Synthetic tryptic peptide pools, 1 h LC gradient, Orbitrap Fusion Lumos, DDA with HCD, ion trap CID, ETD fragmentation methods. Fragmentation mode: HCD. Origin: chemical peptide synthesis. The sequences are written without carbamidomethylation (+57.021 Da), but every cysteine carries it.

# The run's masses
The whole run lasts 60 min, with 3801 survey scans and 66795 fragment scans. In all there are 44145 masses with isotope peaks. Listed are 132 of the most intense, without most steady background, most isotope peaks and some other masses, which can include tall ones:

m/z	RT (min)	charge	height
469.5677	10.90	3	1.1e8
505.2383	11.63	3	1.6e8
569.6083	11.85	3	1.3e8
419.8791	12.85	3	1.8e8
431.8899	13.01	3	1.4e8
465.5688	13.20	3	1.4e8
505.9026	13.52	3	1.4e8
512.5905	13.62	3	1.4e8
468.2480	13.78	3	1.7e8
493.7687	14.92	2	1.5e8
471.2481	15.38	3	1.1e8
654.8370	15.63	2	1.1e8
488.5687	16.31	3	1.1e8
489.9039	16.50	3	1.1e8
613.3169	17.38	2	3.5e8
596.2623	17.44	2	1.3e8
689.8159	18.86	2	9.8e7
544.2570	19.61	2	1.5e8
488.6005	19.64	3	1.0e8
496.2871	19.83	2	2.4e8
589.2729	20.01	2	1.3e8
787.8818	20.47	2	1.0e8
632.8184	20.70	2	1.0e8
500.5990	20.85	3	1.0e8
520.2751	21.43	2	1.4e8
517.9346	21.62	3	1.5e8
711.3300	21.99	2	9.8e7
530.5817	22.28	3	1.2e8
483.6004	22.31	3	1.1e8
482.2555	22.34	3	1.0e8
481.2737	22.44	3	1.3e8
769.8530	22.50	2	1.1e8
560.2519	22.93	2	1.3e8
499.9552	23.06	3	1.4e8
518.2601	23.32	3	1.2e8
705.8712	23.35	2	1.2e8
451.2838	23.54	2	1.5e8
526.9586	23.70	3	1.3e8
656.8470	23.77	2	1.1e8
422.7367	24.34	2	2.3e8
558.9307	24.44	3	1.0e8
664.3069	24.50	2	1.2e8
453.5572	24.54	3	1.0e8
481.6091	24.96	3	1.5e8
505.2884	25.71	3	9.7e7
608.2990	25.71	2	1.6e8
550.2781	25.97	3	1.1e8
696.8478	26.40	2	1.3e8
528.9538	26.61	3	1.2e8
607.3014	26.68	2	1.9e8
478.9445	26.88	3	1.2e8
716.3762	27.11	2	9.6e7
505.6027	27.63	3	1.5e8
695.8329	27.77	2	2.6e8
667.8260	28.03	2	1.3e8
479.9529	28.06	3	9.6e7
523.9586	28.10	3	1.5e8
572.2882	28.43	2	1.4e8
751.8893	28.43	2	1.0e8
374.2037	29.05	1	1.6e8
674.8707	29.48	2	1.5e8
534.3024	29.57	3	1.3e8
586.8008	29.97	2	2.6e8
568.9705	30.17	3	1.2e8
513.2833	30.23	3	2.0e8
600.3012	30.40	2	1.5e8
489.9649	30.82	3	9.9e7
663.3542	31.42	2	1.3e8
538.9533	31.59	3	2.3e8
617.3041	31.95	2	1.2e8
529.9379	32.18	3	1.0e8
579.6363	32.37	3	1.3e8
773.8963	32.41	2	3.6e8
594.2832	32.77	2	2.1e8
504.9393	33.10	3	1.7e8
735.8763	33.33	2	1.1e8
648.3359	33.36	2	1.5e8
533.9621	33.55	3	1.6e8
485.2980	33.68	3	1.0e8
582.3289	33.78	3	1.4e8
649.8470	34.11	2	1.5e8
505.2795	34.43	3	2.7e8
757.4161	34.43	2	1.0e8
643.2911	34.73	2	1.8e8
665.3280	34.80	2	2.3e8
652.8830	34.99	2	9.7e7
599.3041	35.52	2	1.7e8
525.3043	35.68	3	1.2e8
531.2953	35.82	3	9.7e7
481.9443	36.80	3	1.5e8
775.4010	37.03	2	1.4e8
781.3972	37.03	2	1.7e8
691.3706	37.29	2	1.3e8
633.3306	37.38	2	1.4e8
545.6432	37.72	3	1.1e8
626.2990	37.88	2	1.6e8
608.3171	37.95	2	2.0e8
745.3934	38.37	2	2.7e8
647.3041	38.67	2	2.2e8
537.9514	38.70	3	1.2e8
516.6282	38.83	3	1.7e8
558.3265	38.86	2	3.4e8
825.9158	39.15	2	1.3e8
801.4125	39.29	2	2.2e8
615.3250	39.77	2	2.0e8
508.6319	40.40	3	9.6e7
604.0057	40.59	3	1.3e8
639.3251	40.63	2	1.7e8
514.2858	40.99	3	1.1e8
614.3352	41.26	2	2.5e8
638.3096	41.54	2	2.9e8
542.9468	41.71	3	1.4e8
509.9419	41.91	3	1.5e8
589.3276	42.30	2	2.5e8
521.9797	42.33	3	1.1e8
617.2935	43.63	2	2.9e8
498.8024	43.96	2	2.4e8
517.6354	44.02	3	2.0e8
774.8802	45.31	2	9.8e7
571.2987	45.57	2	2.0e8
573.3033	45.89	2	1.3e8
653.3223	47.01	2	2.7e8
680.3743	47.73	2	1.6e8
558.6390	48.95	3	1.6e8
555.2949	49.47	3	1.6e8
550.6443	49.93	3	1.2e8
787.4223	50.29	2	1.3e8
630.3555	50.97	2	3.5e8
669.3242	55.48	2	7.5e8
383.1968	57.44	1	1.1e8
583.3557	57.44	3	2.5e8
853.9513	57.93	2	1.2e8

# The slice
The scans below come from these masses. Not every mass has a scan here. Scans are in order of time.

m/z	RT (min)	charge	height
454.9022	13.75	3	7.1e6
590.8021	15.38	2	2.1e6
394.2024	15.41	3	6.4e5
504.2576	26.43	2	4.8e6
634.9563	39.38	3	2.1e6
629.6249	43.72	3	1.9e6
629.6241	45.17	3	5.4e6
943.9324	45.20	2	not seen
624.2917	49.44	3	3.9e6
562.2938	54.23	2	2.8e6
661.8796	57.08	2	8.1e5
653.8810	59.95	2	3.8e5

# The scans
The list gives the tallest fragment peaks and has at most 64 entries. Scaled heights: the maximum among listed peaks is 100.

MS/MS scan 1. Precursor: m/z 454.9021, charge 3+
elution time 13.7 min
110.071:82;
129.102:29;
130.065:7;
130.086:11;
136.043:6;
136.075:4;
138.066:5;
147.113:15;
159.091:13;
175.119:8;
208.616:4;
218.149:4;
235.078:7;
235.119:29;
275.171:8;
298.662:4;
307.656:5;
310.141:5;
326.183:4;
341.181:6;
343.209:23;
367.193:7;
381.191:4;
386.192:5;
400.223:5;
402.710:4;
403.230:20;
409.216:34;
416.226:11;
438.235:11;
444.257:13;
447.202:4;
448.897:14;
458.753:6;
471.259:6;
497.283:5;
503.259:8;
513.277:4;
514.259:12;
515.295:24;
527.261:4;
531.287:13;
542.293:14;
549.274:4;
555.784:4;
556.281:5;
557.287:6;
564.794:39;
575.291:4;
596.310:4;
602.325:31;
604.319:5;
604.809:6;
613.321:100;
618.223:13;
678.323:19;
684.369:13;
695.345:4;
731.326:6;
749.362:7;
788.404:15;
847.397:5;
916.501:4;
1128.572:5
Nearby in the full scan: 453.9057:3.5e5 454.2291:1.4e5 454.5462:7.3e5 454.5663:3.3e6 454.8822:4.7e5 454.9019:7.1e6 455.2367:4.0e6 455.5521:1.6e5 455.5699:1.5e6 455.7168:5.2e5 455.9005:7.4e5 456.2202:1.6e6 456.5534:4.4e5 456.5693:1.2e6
Likeliest peptide: HPPDKWAQGAGAK
Conf.: 99%
Other possibilities: none found
Matched peaks: 110.07 H immonium, 129.10 y1-H2O, 130.09 y1-NH3, 147.11 y1, 159.09 W immonium, 218.15 y2, 235.12 b2, 275.17 y3, 310.14 int. PPD, 341.18 int. PDK, 381.19 b6(2+), 403.23 y5, 409.22 y12(3+), 438.24 int. PPDK, 447.20 b4, 448.90 parent-H2O(3+), 458.75 y9(2+), 514.26 y6-NH3, 527.26 int. PDKW, 531.29 y6, 555.78 y11-H2O(2+), 556.28 y11-NH3(2+), 557.29 b5-H2O, 564.79 y11(2+), 575.29 b5, 602.33 y7, 604.32 y12-H2O(2+), 604.81 y12-NH3(2+), 613.32 y12(2+), 695.35 int. PPDKWA, 788.40 y8, 916.50 y9, 1128.57 y11

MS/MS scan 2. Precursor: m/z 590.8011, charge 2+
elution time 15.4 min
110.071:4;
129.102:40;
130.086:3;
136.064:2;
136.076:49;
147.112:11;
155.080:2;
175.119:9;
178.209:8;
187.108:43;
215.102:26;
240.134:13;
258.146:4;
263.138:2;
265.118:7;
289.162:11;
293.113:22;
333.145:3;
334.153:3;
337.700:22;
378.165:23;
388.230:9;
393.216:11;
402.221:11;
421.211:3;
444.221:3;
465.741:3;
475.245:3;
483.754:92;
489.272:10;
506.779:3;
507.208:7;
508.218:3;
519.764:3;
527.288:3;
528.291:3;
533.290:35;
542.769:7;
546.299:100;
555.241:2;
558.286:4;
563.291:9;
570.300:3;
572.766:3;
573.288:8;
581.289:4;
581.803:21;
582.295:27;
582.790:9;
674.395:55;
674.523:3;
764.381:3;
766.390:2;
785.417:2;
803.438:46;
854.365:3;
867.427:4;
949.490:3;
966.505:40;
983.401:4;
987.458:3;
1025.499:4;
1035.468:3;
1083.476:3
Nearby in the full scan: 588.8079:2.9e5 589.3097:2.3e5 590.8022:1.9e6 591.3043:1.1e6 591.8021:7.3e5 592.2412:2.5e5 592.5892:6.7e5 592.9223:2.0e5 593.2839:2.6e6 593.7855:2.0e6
Likeliest peptide: DVYEKGTVGGR
Conf.: 99%
Other possibilities: none found
Matched peaks: 136.08 Y immonium, 175.12 y1, 187.11 a2, 215.10 b2, 240.13 int. EK-H2O, 258.15 int. EK, 263.14 int. VY, 265.12 int. YE-CO, 289.16 y3, 293.11 int. YE, 337.70 y7(2+), 378.17 b3, 388.23 y4, 393.22 y8-H2O(2+), 402.22 y8(2+), 421.21 int. YEK, 483.75 y9(2+), 489.27 y5, 507.21 b4, 508.22 b4 iso1, 528.29 y6-H2O, 533.29 y10(2+), 546.30 y6, 581.80 parent-H2O(2+), 582.30 parent-NH3(2+), 582.79 parent-NH3(2+) iso1, 674.40 y7, 785.42 y8-H2O, 803.44 y8, 966.51 y9

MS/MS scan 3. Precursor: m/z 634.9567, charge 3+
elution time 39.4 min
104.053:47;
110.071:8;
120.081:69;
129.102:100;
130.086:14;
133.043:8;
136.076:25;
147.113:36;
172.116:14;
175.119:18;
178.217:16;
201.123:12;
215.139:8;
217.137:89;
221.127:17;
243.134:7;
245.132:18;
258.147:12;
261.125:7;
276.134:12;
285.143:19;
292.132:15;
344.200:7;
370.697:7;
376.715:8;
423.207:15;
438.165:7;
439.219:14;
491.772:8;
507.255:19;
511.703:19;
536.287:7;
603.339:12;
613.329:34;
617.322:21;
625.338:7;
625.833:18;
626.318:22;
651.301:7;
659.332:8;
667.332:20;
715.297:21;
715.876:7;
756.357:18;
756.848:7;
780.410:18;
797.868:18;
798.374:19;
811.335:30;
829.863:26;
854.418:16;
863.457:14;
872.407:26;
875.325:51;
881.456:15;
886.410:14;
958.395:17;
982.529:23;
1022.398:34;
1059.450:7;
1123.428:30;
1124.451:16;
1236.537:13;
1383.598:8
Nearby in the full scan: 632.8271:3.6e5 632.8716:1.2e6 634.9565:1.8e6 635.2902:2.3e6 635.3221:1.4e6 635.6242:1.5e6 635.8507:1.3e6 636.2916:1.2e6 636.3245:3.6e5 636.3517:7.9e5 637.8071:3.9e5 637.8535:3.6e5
Likeliest peptide: MLM[Oxidation]KFLTFCM[Oxidation]EYEK
Conf.: 95%
Other possibilities: none found
Matched peaks: 104.05 M immonium, 120.08 F immonium, 129.10 y1-H2O, 130.09 y1-NH3, 133.04 C(cam) immonium, 136.08 Y immonium, 147.11 y1, 215.14 int. LT, 217.14 a2, 245.13 b2, 258.15 y2-H2O, 261.13 int. LM[Oxidation], 276.13 int. M[Oxidation]K, 423.21 int. M[Oxidation]KF, 438.17 y6(2+), 439.22 y3, 511.70 y7(2+), 536.29 int. LM[Oxidation]KF, 603.34 b5-CH4SO, 651.30 y5-CH4SO, 667.33 b5, 715.30 y5, 756.36 y11(2+), 756.85 y11(2+) iso1, 780.41 b6, 797.87 y12-CH4SO(2+), 798.37 y12-CH4SO(2+) iso1, 811.34 y6-CH4SO, 829.86 y12(2+), 854.42 y13-CH4SO(2+), 863.46 b7-H2O, 875.33 y6, 881.46 b7, 886.41 y13(2+), 958.40 y7-CH4SO, 1022.40 y7, 1059.45 y8-CH4SO, 1236.54 y9, 1383.60 y10

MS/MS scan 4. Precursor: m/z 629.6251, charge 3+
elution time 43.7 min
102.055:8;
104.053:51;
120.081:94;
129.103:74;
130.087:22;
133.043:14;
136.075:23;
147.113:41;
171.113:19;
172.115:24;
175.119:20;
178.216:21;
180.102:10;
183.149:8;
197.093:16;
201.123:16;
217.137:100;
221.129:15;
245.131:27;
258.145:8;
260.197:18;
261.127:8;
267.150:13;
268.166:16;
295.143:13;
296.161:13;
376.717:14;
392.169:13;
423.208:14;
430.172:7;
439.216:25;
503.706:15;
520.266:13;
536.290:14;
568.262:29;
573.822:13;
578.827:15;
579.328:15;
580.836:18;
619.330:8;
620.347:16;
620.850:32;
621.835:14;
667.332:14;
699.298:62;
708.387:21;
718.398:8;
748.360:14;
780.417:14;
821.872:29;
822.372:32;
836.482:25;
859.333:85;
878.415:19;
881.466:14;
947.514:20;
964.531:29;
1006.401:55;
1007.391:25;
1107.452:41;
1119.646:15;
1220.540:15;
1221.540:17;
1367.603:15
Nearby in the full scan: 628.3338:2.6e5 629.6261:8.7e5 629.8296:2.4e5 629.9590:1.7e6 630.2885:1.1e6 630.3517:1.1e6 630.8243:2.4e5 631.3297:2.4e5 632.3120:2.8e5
Against scan 3, this peptide measures about 15.99 Da lighter. Recurring here: scan 3's b2, b5, b6, b7, y1 and y3. Moved by the same mass, divided by the ion's charge: that scan's y5 to 699.30, y6 to 859.33, y6(2+) to 430.17, y7 to 1006.40, y7(2+) to 503.71.
Likeliest peptide: MLM[Oxidation]KFLTFCMEYEK
Conf.: 90%
Other possibilities: M[Oxidation]LMKFLTFCMEYEK, probability 5%
Positional isomers that this scan does not fully resolve.
Matched peaks (first sequence): 102.06 E immonium, 104.05 M immonium, 120.08 F immonium, 129.10 y1-H2O, 130.09 y1-NH3, 133.04 C(cam) immonium, 136.08 Y immonium, 147.11 y1, 217.14 a2, 245.13 b2, 258.15 y2-H2O, 261.13 int. LM[Oxidation], 392.17 b3, 423.21 int. M[Oxidation]KF, 430.17 y6(2+), 439.22 y3, 503.71 y7(2+), 520.27 b4, 536.29 int. LM[Oxidation]KF, 568.26 y4, 667.33 b5, 699.30 y5, 748.36 y11(2+), 780.42 b6, 821.87 y12(2+), 822.37 y12(2+) iso1, 859.33 y6, 878.42 y13(2+), 881.47 b7, 964.53 b8-CH4SO, 1006.40 y7, 1007.39 y7 iso1, 1107.45 y8, 1220.54 y9, 1221.54 y9 iso1, 1367.60 y10

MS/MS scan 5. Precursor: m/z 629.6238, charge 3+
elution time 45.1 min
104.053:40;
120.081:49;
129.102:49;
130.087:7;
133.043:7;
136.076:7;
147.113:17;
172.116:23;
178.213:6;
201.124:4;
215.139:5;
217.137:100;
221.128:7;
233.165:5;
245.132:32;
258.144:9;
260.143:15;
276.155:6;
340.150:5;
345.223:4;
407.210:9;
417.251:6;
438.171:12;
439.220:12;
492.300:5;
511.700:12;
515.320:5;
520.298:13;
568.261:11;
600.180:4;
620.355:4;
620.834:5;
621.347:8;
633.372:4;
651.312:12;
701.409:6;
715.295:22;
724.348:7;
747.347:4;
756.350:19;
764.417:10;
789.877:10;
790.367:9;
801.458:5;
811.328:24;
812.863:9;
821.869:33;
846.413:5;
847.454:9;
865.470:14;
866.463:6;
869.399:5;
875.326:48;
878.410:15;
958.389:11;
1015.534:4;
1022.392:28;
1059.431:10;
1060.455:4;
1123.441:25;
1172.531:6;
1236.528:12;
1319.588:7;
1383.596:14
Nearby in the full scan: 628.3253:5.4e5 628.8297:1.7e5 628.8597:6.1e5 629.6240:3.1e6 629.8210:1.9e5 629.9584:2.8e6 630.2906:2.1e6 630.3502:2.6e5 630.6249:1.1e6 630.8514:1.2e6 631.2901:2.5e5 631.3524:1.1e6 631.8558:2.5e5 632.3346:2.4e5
Same precursor as scan 4. A modification may sit on another residue here, which would move the fragments between the two sites. Recurring here: that scan's b2, y1, y3, y4, y12(2+) and y13(2+).
Likeliest peptide: MLMKFLTFCM[Oxidation]EYEK
Conf.: 99%
Other possibilities: none found
Matched peaks: 104.05 M immonium, 120.08 F immonium, 129.10 y1-H2O, 130.09 y1-NH3, 133.04 C(cam) immonium, 136.08 Y immonium, 147.11 y1, 215.14 int. LT, 217.14 a2, 245.13 b2, 258.14 y2-H2O, 260.14 int. MK, 276.16 y2, 407.21 int. MKF, 438.17 y6(2+), 439.22 y3, 511.70 y7(2+), 520.30 int. LMKF, 568.26 y4, 600.18 int. CM[Oxidation]EY, 715.30 y5, 724.35 y11-CH4SO(2+), 747.35 y11-H2O(2+), 756.35 y11(2+), 764.42 b6, 789.88 y12-CH4SO(2+), 790.37 y12-CH4SO(2+) iso1, 811.33 y6-CH4SO, 812.86 y12-H2O(2+), 821.87 y12(2+), 846.41 y13-CH4SO(2+), 847.45 b7-H2O, 865.47 b7, 866.46 b7 iso1, 869.40 y13-H2O(2+), 875.33 y6, 878.41 y13(2+), 958.39 y7-CH4SO, 1022.39 y7, 1059.43 y8-CH4SO, 1123.44 y8, 1172.53 y9-CH4SO, 1236.53 y9, 1319.59 b10, 1383.60 y10

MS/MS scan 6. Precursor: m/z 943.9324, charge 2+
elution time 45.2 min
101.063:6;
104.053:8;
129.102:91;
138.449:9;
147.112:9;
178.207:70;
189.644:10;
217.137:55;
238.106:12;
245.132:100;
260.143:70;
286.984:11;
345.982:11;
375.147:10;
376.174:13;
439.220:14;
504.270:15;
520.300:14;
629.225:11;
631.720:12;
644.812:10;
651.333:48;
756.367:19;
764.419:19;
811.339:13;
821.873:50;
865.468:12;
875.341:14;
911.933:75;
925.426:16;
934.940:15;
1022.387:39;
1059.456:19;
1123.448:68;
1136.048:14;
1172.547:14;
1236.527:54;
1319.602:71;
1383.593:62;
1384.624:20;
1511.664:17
Same neutral mass as scan 5, in a different charge state and at about the same time. The peaks in common include that scan's y3, y6, y7, y8, y9, y10, y11(2+) and y12(2+).
Likeliest peptide: MLMKFLTFCM[Oxidation]EYEK
Conf.: 99%
Other possibilities: none found
Matched peaks: 104.05 M immonium, 129.10 y1-H2O, 147.11 y1, 217.14 a2, 245.13 b2, 260.14 int. MK, 376.17 b3, 439.22 y3, 504.27 b4, 520.30 int. LMKF, 651.33 b5, 756.37 y11(2+), 764.42 b6, 811.34 y6-CH4SO, 821.87 y12(2+), 865.47 b7, 875.34 y6, 911.93 parent-CH4SO(2+), 934.94 parent-H2O(2+), 1022.39 y7, 1059.46 y8-CH4SO, 1123.45 y8, 1172.55 b9, 1236.53 y9, 1319.60 b10, 1383.59 y10, 1511.66 y11

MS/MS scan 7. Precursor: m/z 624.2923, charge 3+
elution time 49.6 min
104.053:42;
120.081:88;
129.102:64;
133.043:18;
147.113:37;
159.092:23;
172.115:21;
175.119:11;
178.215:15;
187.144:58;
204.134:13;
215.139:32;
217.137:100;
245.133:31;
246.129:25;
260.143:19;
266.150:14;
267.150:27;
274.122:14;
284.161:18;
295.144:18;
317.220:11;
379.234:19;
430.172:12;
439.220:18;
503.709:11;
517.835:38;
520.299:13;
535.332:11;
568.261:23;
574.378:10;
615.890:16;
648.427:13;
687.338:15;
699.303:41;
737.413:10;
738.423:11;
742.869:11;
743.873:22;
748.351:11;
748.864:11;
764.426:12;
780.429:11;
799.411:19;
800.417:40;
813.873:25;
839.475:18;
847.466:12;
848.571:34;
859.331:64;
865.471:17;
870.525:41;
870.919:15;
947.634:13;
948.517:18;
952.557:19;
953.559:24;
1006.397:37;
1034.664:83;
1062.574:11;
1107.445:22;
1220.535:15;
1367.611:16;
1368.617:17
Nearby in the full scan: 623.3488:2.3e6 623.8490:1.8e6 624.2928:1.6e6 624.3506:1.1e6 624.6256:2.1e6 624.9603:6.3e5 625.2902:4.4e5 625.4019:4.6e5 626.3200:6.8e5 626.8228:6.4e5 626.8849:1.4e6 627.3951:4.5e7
Compared with scan 5, the neutral mass is about 15.99 Da lighter. Recurring here: that scan's b2, b6, b7, y1, y3 and y4. Shifted by that mass, divided by the ion's charge: scan 5's y5 to 699.30, y6 to 859.33, y6(2+) to 430.17, y7 to 1006.40, y7(2+) to 503.71.
Likeliest peptide: MLMKFLTFCMEYEK
Conf.: 99%
Other possibilities: none found
Matched peaks: 104.05 M immonium, 120.08 F immonium, 129.10 y1-H2O, 133.04 C(cam) immonium, 147.11 y1, 217.14 a2, 245.13 b2, 430.17 y6(2+), 439.22 y3, 503.71 y7(2+), 520.30 int. LMKF, 568.26 y4, 699.30 y5, 748.35 y11(2+), 748.86 y11(2+) iso1, 764.43 b6, 813.87 y12(2+), 847.47 b7-H2O, 859.33 y6, 865.47 b7, 1006.40 y7, 1107.45 y8, 1220.54 y9, 1367.61 y10, 1368.62 y10 iso1

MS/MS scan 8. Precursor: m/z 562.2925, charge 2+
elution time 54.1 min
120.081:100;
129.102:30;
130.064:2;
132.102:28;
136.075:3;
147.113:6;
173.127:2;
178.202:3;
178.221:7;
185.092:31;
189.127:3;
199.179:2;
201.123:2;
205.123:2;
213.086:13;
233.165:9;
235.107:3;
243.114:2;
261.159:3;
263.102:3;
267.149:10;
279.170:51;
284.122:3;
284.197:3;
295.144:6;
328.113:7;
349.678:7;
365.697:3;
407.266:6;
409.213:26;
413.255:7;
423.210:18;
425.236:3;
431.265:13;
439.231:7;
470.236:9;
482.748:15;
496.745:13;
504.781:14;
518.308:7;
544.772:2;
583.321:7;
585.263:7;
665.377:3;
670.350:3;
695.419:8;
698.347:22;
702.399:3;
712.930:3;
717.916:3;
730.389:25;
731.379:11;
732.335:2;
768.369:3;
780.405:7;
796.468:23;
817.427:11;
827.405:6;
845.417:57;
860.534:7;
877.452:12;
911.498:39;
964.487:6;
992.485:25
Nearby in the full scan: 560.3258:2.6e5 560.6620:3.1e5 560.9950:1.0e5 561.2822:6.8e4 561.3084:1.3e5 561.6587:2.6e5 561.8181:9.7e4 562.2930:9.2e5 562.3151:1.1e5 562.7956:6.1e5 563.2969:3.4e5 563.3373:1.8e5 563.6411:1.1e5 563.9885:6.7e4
Likeliest peptide: DPDTRLFFL
Conf.: 99%
Other possibilities: none found
Matched peaks: 120.08 F immonium, 132.10 y1, 185.09 a2, 213.09 b2, 261.16 y2-H2O, 267.15 int. FF-CO, 279.17 y2, 295.14 int. FF, 328.11 b3, 349.68 b6(2+), 423.21 b7(2+), 470.24 int. PDTR, 496.75 b8(2+), 504.78 y8(2+), 518.31 int. TRLF, 583.32 int. PDTRL, 585.26 b5, 670.35 a6, 695.42 y5, 698.35 b6, 730.39 int. PDTRLF, 731.38 int. PDTRLF iso1, 796.47 y6, 817.43 a7, 827.41 b7-H2O, 845.42 b7, 911.50 y7, 964.49 a8, 992.49 b8

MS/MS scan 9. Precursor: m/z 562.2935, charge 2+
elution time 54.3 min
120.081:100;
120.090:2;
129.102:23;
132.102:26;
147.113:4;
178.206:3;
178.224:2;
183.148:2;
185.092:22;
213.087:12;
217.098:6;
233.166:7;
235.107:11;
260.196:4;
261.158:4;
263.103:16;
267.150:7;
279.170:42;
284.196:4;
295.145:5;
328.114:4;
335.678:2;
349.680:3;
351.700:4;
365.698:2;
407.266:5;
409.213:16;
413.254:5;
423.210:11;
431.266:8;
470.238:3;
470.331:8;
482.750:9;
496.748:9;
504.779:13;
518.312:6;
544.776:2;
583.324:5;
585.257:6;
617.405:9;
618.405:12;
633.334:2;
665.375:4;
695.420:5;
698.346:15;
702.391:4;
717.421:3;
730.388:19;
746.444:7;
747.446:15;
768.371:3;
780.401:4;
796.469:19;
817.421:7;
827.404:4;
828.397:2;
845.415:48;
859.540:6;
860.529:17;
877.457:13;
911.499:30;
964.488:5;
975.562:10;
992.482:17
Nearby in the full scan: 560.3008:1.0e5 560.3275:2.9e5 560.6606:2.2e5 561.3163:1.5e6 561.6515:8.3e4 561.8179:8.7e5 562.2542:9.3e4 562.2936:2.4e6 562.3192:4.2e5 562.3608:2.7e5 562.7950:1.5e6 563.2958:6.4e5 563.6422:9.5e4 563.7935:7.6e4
The same precursor as scan 8 and at about the same time. Recurring here: scan 8's b8, b8(2+), y1, y2, y5, y6, y7 and y8(2+).
Likeliest peptide: DPDTRLFFL
Conf.: 99%
Other possibilities: none found
Matched peaks: 120.08 F immonium, 132.10 y1, 185.09 a2, 213.09 b2, 261.16 y2-H2O, 267.15 int. FF-CO, 279.17 y2, 295.15 int. FF, 328.11 b3, 349.68 b6(2+), 423.21 b7(2+), 470.24 int. PDTR, 496.75 b8(2+), 504.78 y8(2+), 518.31 int. TRLF, 583.32 int. PDTRL, 585.26 b5, 695.42 y5, 698.35 b6, 730.39 int. PDTRLF, 796.47 y6, 817.42 a7, 827.40 b7-H2O, 828.40 b7-H2O iso1, 845.42 b7, 911.50 y7, 964.49 a8, 992.48 b8

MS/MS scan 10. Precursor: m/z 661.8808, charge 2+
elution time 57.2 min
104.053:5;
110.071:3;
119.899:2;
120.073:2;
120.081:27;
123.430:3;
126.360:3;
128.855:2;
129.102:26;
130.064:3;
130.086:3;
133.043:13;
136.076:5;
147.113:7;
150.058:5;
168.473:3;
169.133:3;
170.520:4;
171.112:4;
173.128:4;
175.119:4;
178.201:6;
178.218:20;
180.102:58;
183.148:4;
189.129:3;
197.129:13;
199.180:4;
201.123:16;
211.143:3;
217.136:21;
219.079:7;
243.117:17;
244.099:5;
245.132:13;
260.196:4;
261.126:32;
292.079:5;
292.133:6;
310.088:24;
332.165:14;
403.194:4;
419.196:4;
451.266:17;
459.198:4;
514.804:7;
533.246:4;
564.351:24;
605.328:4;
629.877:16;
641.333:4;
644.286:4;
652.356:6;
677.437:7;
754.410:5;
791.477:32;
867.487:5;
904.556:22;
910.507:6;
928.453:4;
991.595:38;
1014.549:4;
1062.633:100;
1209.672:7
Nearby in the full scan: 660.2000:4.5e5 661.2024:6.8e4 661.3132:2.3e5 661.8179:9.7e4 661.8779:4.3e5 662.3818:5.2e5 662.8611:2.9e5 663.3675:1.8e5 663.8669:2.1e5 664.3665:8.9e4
Likeliest peptide: IM[Oxidation]ASLNLLRYL
Conf.: 99%
Other possibilities: none found
Matched peaks: 104.05 M immonium, 136.08 Y immonium, 173.13 int. SL-CO, 197.13 b2-CH4SO, 201.12 int. SL, 219.08 int. M[Oxidation]A, 243.12 b2-H2O, 261.13 b2, 332.17 b3, 419.20 b4, 451.27 y3, 514.80 b9(2+), 564.35 y4, 605.33 y10(2+), 629.88 parent-CH4SO(2+), 677.44 y5, 791.48 y6, 904.56 y7, 991.60 y8, 1062.63 y9, 1209.67 y10

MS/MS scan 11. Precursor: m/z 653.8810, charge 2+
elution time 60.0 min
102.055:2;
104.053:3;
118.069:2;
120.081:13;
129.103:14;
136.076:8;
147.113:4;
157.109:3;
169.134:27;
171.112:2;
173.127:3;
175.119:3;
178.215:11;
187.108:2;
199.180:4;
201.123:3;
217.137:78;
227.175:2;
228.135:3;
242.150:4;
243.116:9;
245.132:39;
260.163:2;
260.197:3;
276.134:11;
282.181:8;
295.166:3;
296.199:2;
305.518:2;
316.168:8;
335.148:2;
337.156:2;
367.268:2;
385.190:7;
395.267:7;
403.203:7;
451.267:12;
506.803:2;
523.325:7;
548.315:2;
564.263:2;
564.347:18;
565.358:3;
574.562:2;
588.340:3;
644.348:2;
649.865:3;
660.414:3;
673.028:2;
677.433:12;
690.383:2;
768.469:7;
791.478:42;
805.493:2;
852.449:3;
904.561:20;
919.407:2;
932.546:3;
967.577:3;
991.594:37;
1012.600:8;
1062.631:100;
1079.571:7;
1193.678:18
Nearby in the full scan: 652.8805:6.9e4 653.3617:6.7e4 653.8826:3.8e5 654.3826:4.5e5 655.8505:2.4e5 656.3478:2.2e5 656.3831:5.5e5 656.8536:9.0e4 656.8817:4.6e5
Against scan 10, this peptide measures about 16.00 Da lighter. Recurring here: that scan's y3, y4, y5, y6, y7, y8 and y9. Moved by the same mass, divided by the ion's charge: scan 10's b2 to 245.13, b3 to 316.17, b4 to 403.20, b9(2+) to 506.80, y10 to 1193.68.
Likeliest peptide: IMASLNLLRYL
Conf.: 99%
Other possibilities: none found
Matched peaks: 104.05 M immonium, 136.08 Y immonium, 173.13 int. SL-CO, 199.18 int. LL-CO, 201.12 int. SL, 217.14 a2, 227.18 int. LL, 228.14 int. LN, 245.13 b2, 295.17 y2, 316.17 b3, 385.19 b4-H2O, 403.20 b4, 451.27 y3, 506.80 b9(2+), 564.35 y4, 565.36 y4 iso1, 588.34 b10(2+), 660.41 y5-NH3, 677.43 y5, 791.48 y6, 904.56 y7, 991.59 y8, 1012.60 b9, 1062.63 y9, 1193.68 y10

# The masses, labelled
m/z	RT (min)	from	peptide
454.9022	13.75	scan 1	HPPDKWAQGAGAK
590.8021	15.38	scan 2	DVYEKGTVGGR
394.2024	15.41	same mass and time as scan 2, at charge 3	DVYEKGTVGGR
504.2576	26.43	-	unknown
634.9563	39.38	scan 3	MLM[Oxidation]KFLTFCM[Oxidation]EYEK
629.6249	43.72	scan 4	MLM[Oxidation]KFLTFCMEYEK (site uncertain)
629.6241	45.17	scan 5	MLMKFLTFCM[Oxidation]EYEK
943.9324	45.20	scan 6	MLMKFLTFCM[Oxidation]EYEK
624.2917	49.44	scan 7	MLMKFLTFCMEYEK
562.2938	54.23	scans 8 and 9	DPDTRLFFL
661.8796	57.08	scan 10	IM[Oxidation]ASLNLLRYL
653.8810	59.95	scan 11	IMASLNLLRYL